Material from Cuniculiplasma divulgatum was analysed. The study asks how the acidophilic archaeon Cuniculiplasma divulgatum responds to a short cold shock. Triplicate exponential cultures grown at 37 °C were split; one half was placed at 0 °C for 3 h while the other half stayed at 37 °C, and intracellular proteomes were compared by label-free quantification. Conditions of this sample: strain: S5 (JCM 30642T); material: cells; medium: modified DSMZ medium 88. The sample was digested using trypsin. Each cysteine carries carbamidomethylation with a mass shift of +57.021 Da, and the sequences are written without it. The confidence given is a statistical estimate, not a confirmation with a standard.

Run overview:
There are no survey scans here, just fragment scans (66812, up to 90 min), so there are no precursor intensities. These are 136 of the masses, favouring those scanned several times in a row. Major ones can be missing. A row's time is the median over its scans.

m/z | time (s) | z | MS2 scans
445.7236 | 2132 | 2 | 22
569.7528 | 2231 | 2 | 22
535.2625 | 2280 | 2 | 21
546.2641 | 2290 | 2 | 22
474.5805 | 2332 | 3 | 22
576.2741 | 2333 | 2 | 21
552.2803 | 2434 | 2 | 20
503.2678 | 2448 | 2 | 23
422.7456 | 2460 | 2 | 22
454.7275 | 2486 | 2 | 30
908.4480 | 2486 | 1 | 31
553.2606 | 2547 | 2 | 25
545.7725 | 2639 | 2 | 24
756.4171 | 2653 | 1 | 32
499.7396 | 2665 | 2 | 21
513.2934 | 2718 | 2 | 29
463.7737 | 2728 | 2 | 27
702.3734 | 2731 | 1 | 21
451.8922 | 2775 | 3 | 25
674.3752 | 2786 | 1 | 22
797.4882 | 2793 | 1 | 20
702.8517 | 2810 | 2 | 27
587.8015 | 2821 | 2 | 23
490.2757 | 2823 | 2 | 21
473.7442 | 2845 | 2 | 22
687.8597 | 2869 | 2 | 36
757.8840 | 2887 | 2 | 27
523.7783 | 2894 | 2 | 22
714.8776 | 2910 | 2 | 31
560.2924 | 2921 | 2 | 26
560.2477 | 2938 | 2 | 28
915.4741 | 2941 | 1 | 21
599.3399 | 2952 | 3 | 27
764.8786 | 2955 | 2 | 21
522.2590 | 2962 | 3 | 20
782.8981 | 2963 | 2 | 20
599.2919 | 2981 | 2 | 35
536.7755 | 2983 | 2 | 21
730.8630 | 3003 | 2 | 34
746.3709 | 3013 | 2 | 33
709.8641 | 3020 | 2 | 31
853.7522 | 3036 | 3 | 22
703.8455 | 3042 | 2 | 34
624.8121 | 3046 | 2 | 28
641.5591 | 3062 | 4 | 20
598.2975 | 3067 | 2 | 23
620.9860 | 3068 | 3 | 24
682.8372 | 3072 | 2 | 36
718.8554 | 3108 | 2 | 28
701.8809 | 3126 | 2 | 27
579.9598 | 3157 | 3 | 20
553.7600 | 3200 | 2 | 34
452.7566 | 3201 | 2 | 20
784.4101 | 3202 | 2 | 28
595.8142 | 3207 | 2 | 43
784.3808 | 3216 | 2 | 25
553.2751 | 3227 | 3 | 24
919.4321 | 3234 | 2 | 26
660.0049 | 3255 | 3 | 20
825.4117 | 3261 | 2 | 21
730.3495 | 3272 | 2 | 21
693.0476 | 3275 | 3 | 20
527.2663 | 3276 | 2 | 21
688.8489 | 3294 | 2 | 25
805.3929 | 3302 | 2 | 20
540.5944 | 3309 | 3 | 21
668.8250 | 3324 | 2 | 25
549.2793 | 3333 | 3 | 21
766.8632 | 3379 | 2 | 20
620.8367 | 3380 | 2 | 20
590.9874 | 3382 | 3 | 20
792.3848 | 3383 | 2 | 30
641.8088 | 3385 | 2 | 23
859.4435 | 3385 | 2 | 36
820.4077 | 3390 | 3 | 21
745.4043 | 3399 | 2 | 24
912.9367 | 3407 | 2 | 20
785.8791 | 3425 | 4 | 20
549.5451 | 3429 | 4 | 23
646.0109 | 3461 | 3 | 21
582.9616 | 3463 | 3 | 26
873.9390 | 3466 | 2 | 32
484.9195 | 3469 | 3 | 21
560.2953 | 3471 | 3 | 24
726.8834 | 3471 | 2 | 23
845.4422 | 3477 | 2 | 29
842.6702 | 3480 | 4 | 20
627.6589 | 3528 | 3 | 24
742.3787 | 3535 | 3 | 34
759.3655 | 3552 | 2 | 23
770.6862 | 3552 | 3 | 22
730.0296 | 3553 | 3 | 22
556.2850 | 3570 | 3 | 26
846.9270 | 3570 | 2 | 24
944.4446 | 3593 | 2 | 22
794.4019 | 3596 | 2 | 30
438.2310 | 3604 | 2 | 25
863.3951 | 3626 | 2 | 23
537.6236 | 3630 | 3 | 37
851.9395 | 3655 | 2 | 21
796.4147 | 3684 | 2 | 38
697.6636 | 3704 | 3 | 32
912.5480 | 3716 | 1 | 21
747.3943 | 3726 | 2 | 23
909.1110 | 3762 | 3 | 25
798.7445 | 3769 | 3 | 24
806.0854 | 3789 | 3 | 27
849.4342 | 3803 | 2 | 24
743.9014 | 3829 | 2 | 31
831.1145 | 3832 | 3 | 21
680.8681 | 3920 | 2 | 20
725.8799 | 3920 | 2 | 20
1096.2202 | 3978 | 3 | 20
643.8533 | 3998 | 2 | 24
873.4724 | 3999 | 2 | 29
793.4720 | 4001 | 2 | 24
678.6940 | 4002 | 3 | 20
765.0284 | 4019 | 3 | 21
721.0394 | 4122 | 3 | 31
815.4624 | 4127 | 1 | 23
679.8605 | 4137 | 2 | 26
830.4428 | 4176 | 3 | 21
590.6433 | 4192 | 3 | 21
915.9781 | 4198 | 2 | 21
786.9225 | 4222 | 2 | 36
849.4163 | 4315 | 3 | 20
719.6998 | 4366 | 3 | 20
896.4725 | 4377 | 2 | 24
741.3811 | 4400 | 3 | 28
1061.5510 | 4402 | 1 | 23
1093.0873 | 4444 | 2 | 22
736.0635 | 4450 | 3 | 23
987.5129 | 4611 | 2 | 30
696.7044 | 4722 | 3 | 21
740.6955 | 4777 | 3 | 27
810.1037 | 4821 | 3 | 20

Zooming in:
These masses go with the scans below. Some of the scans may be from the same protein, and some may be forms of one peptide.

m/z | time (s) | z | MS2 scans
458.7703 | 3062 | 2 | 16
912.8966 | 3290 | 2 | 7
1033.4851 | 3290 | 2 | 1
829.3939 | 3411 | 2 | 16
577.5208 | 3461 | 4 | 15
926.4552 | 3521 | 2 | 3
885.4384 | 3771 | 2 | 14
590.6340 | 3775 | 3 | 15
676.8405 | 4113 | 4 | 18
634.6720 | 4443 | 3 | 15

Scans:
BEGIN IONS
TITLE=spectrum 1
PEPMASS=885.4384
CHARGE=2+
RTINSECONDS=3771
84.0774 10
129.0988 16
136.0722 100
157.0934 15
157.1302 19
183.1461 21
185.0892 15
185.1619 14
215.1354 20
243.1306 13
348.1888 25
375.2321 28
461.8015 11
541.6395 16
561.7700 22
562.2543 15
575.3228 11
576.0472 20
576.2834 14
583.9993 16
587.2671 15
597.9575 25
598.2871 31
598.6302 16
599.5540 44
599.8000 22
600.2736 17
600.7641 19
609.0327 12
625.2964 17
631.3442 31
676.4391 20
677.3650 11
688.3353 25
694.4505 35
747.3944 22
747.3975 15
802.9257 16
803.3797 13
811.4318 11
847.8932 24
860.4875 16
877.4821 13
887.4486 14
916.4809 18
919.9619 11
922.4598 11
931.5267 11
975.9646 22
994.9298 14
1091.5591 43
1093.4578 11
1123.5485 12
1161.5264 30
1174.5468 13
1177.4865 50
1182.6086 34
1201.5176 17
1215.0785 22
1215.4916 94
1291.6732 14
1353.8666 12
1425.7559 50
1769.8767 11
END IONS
Matched peaks:
375.2321  y3
562.2543  b5-H2O
747.3975  y7
860.4875  y8
931.5267  y9
1091.5591  y10
1291.6732  y12
1769.8767  p
Best candidate: VSYETVCALSDAVSIR (strong, 90%)
Source protein: 2-methylcitrate dehydratase (CSP5_1499, A0A1N5VT09)

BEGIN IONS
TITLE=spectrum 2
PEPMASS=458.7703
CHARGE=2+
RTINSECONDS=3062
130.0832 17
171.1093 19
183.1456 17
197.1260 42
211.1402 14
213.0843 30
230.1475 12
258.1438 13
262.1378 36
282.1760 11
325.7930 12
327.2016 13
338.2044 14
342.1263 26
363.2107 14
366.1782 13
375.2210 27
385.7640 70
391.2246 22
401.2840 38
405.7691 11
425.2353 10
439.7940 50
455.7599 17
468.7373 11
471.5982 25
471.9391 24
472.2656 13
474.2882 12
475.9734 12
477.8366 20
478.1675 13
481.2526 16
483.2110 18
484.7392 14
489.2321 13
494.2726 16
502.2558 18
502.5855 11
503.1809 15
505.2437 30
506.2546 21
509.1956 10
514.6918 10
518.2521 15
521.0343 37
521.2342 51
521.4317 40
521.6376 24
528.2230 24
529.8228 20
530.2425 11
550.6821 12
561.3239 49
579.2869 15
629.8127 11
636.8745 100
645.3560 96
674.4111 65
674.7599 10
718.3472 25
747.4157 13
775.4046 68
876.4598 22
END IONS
Matched peaks:
130.0832  y1-NH3
262.1378  y2
338.2044  b3-H2O
375.2210  y3
425.2353  b4-H2O
474.2882  y4
561.3239  y5
Best candidate: EILSVIDK (strong, 90%)
Source protein: 2-methylcitrate dehydratase (CSP5_1499, A0A1N5VT09)

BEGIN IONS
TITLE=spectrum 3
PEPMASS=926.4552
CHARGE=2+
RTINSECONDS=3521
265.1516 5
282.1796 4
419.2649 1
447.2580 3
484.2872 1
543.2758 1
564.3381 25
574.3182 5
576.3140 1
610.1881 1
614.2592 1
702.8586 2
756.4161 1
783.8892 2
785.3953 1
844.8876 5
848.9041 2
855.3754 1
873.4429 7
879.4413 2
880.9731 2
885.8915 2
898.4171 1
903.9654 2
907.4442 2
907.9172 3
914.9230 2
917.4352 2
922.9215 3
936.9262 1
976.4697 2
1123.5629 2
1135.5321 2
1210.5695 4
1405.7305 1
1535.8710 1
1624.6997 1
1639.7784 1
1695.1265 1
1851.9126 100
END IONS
Matched peaks:
282.1796  b3-H2O
543.2758  b5
917.4352  p-H2O^2+
976.4697  y9
1210.5695  y11
1639.7784  y15
1851.9126  p
Best candidate: LVSENVSFSGNLDSLDR (strong, 90%)
Source protein: Glycerate dehydrogenase (CPM_1491, A0A1N5VSG0)

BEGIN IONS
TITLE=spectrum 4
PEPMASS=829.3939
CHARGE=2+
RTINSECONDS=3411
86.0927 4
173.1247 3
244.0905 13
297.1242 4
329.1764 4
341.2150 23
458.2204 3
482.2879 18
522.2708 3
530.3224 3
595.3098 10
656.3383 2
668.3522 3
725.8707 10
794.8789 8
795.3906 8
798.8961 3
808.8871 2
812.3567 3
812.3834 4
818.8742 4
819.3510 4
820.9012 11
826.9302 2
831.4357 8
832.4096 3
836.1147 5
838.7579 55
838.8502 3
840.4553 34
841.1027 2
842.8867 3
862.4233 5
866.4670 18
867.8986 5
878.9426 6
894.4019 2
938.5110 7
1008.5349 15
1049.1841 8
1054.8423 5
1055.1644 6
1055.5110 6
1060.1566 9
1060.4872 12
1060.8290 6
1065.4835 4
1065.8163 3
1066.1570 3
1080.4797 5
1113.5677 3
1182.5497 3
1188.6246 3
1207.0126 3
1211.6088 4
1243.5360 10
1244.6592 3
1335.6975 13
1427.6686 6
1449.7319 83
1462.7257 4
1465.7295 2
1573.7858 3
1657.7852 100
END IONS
Matched peaks:
522.2708  y4
1211.6088  y11
1427.6686  y13
Best candidate: VMSEDSSSSIIEFAR (weak, 60%)
Source protein: 2-methylcitrate dehydratase (CSP5_1499, A0A1N5VT09), if the peptide is right

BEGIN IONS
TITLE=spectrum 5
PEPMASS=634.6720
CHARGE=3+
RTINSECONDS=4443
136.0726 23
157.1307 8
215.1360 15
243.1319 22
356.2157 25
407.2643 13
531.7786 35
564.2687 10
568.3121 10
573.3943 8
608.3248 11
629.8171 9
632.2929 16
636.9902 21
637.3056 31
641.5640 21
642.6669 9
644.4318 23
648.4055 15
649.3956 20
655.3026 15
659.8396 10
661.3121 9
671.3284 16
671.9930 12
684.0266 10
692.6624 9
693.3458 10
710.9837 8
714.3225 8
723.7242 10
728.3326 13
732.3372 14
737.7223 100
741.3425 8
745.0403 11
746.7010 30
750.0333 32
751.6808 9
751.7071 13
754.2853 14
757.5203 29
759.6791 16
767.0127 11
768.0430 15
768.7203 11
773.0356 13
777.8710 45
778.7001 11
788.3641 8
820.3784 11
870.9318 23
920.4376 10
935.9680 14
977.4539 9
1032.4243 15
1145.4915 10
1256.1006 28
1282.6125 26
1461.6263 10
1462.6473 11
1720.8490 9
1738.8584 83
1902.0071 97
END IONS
Matched peaks:
573.3943  y5
644.4318  y6
754.2853  b7-H2O
757.5203  y7
1032.4243  b9
1145.4915  b10
1902.0071  p
Best candidate: ETADHSMPYIIALTLVK (strong, 90%)
Source protein: 2-methylcitrate dehydratase (CSP5_1499, A0A1N5VT09)

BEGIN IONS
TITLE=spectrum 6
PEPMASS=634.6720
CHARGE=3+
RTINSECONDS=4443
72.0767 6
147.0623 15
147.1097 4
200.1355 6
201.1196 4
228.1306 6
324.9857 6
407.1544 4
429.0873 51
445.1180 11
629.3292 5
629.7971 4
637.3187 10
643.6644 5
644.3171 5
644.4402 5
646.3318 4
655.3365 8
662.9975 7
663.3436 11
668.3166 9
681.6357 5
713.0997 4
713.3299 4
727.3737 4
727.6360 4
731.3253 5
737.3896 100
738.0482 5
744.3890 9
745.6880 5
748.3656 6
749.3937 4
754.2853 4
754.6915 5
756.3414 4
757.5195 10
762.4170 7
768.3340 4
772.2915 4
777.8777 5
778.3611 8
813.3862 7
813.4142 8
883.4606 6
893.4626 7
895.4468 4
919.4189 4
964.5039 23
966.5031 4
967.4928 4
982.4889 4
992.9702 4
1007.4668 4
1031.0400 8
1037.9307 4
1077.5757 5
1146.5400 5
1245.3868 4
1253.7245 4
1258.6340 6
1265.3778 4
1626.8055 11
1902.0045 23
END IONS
Matched peaks:
629.7971  b11^2+
644.4402  y6
754.2853  b7-H2O
757.5195  y7
772.2915  b7
1902.0045  p
Best candidate: ETADHSMPYIIALTLVK (weak, 60%)
Source protein: 2-methylcitrate dehydratase (CSP5_1499, A0A1N5VT09), if the peptide is right

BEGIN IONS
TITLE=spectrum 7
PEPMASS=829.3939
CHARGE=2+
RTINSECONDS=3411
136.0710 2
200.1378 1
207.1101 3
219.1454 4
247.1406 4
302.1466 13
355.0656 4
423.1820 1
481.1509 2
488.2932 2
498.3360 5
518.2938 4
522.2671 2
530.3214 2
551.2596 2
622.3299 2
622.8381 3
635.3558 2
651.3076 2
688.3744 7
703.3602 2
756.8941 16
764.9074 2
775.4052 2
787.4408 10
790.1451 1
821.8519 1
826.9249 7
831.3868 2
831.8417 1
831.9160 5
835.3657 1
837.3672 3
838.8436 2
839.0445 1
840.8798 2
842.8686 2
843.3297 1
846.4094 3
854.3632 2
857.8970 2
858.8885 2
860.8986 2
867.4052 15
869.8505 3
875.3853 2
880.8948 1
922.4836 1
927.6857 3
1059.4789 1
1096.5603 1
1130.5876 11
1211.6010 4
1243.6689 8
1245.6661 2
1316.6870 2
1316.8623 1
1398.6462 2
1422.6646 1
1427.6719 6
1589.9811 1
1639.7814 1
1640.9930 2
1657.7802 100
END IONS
Matched peaks:
522.2671  y4
635.3558  y5
922.4836  y8
1096.5603  y10
1211.6010  y11
1427.6719  y13
1657.7802  p
Best candidate: VMSEDSSSSIIEFAR (strong, 90%)
Source protein: 2-methylcitrate dehydratase (CSP5_1499, A0A1N5VT09)

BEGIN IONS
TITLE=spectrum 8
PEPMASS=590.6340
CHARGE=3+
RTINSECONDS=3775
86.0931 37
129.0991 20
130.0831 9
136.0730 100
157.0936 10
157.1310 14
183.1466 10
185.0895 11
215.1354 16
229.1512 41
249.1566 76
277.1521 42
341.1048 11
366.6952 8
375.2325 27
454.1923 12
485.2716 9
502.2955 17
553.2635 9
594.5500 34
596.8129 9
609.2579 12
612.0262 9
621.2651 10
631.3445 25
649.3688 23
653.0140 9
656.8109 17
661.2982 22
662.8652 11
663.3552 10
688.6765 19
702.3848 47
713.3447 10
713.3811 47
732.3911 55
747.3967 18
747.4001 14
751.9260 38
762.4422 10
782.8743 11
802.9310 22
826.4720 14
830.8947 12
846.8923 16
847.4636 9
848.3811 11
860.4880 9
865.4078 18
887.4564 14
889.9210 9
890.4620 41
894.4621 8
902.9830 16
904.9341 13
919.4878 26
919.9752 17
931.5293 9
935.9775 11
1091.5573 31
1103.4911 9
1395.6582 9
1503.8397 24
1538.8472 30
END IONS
The same neutral mass as scan 1, in a different charge state and at about the same time. Recurring here: scan 1's y3, y7, y8, y9 and y10.
Matched peaks:
136.0730  Imm-Y
375.2325  y3
747.4001  y7
860.4880  y8
931.5293  y9
1091.5573  y10
1395.6582  b13
Best candidate: VSYETVCALSDAVSIR (strong, 90%)
Source protein: 2-methylcitrate dehydratase (CSP5_1499, A0A1N5VT09)

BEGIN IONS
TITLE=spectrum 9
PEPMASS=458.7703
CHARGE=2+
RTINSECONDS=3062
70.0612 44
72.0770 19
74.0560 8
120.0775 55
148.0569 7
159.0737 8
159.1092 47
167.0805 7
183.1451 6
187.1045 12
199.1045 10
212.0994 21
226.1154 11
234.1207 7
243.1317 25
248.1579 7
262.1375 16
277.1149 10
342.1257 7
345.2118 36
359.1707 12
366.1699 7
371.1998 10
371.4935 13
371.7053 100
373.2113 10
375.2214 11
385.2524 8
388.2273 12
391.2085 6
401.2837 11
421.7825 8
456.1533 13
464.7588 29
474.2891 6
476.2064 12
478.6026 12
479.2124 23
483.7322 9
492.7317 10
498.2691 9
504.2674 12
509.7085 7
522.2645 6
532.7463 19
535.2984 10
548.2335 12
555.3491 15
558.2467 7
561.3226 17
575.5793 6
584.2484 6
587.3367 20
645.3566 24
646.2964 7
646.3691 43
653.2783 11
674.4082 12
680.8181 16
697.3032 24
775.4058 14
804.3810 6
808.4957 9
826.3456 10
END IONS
Same precursor as scan 2 and at about the same time. The peaks in common include that scan's y2, y3, y4 and y5.
Matched peaks:
243.1317  b2
262.1375  y2
375.2214  y3
474.2891  y4
561.3226  y5
674.4082  y6
Best candidate: EILSVIDK (strong, 90%)
Source protein: 2-methylcitrate dehydratase (CSP5_1499, A0A1N5VT09)

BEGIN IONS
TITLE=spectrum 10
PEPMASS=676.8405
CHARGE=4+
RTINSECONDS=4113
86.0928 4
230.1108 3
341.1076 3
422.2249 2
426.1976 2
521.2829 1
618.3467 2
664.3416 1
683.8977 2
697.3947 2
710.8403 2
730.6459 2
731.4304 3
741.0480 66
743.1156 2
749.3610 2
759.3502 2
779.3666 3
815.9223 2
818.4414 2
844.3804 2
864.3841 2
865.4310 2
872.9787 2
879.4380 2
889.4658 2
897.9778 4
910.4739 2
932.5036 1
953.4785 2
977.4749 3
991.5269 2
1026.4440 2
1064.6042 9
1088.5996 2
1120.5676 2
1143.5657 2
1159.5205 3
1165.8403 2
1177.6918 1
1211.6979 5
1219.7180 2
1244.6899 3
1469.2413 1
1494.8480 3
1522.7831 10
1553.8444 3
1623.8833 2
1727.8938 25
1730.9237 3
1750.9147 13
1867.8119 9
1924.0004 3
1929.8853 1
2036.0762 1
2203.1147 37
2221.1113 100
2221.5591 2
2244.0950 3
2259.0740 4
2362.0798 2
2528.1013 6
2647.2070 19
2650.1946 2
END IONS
Matched peaks:
710.8403  y13^2+
815.9223  y15^2+
818.4414  y7
864.3841  b8
977.4749  b9
1120.5676  b21-H2O^2+
1727.8938  y16
Best candidate: EALHPSDNIPPLIAMAESEELDGKK (weak, 60%)
Source protein: 2-methylcitrate dehydratase (CSP5_1499, A0A1N5VT09), if the peptide is right

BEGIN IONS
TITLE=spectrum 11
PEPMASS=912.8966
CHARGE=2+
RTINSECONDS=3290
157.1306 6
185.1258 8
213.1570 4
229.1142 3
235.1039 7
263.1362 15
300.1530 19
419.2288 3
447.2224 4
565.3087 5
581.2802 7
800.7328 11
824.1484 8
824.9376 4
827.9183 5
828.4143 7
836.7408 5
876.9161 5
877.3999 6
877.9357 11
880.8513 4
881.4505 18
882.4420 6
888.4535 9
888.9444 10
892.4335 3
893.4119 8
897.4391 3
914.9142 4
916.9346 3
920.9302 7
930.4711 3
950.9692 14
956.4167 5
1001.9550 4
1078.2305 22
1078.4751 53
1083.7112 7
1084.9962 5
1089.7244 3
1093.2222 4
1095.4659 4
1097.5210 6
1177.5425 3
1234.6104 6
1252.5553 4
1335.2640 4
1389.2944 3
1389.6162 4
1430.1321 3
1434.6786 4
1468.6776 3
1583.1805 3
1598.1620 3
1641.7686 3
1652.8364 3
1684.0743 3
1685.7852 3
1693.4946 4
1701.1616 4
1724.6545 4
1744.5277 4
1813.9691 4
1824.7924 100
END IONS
Matched peaks:
229.1142  b2
877.3999  b8
1095.4659  y9
1824.7924  p
Best candidate: VETDEGVFEEEMDAPK (weak, 60%)
Source protein: 2-methylcitrate dehydratase (CSP5_1499, A0A1N5VT09), if the peptide is right

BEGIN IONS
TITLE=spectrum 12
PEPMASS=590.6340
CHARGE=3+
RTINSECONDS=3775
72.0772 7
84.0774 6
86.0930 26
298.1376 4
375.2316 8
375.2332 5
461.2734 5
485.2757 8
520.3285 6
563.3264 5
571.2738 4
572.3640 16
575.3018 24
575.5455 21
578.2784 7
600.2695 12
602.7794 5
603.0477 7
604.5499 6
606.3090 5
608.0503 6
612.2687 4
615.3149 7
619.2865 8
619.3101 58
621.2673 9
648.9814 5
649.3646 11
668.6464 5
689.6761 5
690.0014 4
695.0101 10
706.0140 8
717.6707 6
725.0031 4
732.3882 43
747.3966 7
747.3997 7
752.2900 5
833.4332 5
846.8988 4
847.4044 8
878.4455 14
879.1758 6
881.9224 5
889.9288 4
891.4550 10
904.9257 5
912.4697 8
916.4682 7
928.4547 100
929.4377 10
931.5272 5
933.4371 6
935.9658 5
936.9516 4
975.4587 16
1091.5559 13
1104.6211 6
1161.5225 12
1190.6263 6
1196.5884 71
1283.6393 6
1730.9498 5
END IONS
The same precursor as scan 8 and at about the same time. Recurring here: scan 8's y3, y7, y9 and y10.
Matched peaks:
375.2332  y3
747.3997  y7
931.5272  y9
1091.5559  y10
1190.6263  y11
Best candidate: VSYETVCALSDAVSIR (strong, 90%)
Source protein: 2-methylcitrate dehydratase (CSP5_1499, A0A1N5VT09)

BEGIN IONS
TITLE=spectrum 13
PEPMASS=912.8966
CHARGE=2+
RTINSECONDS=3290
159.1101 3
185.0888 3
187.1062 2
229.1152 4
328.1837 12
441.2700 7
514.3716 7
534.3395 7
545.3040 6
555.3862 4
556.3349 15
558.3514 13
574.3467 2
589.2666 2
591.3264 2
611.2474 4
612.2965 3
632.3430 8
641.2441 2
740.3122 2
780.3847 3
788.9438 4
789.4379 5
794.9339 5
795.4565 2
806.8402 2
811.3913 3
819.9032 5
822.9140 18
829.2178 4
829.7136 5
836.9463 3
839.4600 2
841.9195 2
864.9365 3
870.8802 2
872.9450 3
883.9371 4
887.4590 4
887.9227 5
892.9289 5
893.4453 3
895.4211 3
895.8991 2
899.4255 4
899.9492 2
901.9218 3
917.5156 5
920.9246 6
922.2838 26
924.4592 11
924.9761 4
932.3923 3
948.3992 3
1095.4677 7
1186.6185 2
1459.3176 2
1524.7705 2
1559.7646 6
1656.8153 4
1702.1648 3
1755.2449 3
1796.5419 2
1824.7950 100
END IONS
Matched peaks:
229.1152  b2
589.2666  y10-NH3^2+
948.3992  y8
1095.4677  y9
1824.7950  p
Best candidate: VETDEGVFEEEMDAPK (weak, 60%)
Source protein: 2-methylcitrate dehydratase (CSP5_1499, A0A1N5VT09), if the peptide is right

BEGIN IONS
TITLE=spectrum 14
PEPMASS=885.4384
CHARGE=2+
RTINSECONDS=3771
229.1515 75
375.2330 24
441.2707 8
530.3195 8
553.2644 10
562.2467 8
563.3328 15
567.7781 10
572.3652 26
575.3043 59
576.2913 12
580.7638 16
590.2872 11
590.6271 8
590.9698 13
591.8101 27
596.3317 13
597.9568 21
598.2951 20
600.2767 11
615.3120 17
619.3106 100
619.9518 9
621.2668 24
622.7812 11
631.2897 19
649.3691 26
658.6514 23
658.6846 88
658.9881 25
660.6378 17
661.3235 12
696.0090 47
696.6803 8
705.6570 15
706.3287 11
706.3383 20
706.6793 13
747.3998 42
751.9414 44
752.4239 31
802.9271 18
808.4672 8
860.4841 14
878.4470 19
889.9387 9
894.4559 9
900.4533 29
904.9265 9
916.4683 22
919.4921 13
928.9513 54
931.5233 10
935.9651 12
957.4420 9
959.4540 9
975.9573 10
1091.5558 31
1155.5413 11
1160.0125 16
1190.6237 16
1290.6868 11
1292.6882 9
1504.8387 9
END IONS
The same precursor as scan 1 and at about the same time. The peaks in common include that scan's y3, y7, y8, y9 and y10.
Matched peaks:
375.2330  y3
562.2467  b5-H2O
661.3235  b6-H2O
747.3998  y7
860.4841  y8
931.5233  y9
1091.5558  y10
1190.6237  y11
Best candidate: VSYETVCALSDAVSIR (strong, 90%)
Source protein: 2-methylcitrate dehydratase (CSP5_1499, A0A1N5VT09)

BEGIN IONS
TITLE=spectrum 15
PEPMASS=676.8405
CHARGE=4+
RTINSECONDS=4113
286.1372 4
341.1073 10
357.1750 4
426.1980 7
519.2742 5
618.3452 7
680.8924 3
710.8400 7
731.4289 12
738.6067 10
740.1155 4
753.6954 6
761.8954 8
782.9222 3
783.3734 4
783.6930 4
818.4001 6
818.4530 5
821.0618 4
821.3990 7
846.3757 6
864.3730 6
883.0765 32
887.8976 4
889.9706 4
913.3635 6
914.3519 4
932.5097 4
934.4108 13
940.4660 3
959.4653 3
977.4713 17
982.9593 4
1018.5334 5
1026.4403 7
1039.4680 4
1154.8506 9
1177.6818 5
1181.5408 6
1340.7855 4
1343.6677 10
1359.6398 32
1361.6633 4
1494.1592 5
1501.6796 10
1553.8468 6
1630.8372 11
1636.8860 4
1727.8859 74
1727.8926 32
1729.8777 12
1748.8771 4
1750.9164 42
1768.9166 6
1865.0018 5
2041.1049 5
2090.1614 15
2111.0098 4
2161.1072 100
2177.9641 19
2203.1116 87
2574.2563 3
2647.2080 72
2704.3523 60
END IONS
Matched peaks:
710.8400  y13^2+
846.3757  b8-H2O
864.3730  b8
959.4653  b9-H2O
977.4713  b9
1630.8372  y15
1727.8859  y16
2704.3523  p
Best candidate: EALHPSDNIPPLIAMAESEELDGKK (weak, 60%)
Source protein: 2-methylcitrate dehydratase (CSP5_1499, A0A1N5VT09), if the peptide is right

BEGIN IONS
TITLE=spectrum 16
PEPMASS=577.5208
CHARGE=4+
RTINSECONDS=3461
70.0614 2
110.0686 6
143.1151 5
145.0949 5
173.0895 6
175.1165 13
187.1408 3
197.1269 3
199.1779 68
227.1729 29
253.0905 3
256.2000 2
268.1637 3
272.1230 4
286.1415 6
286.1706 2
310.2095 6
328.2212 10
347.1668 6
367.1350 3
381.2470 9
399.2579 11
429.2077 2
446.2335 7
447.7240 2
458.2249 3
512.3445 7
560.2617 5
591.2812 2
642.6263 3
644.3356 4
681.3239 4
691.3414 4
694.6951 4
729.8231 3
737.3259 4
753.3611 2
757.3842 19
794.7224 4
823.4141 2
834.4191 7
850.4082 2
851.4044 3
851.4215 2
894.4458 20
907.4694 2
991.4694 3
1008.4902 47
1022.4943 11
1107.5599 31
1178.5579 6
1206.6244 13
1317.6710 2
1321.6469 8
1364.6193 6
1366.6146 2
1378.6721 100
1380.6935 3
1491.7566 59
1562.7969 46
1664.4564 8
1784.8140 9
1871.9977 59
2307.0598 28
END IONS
Matched peaks: none made
Best candidate: none found

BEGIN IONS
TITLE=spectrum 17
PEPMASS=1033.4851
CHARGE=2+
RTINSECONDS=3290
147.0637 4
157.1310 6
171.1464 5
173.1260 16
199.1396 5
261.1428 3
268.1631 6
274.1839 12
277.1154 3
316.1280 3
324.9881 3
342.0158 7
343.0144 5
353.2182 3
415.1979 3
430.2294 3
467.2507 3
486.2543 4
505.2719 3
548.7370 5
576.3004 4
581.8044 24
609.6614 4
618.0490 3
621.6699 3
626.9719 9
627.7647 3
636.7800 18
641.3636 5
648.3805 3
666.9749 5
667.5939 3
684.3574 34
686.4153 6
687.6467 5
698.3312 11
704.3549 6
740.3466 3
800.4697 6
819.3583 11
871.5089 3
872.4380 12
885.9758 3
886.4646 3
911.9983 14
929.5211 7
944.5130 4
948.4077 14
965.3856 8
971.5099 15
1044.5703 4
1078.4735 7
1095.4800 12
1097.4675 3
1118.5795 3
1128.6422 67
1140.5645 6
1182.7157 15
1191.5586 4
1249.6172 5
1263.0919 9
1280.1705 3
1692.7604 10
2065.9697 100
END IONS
Matched peaks:
430.2294  y4
486.2543  b9^2+
819.3583  y7
872.4380  b8
948.4077  y8
971.5099  b9
1095.4800  y9
1118.5795  b10
2065.9697  p
Best candidate: IKVETDEGVFEEEMDAPK (strong, 90%)
Source protein: 2-methylcitrate dehydratase (CSP5_1499, A0A1N5VT09)

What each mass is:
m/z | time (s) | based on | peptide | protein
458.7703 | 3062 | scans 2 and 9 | EILSVIDK | 2-methylcitrate dehydratase (A0A1N5VT09)
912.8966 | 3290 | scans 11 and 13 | VETDEGVFEEEMDAPK (uncertain) | 2-methylcitrate dehydratase (A0A1N5VT09), if the peptide is right
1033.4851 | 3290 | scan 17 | IKVETDEGVFEEEMDAPK | 2-methylcitrate dehydratase (A0A1N5VT09)
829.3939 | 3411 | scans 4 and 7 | VMSEDSSSSIIEFAR | 2-methylcitrate dehydratase (A0A1N5VT09)
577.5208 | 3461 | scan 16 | unassigned | -
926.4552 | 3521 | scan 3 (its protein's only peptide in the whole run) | LVSENVSFSGNLDSLDR | Glycerate dehydrogenase (A0A1N5VSG0) (rests on one peptide)
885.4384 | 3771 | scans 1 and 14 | VSYETVCALSDAVSIR | 2-methylcitrate dehydratase (A0A1N5VT09)
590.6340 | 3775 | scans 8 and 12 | VSYETVCALSDAVSIR | 2-methylcitrate dehydratase (A0A1N5VT09)
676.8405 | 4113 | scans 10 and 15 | EALHPSDNIPPLIAMAESEELDGKK (uncertain) | 2-methylcitrate dehydratase (A0A1N5VT09), if the peptide is right
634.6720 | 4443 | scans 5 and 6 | ETADHSMPYIIALTLVK | 2-methylcitrate dehydratase (A0A1N5VT09)

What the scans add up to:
- Scans 1, 2, 5, 7, 8, 9, 12, 14 and 17: 5 peptides of 2-methylcitrate dehydratase (CSP5_1499, A0A1N5VT09). These scans cover residues 129-144, 311-327, 344-351, 372-389 and 408-422 of its 441 residues. Scans 4, 6, 10, 11, 13 and 15 may belong here too.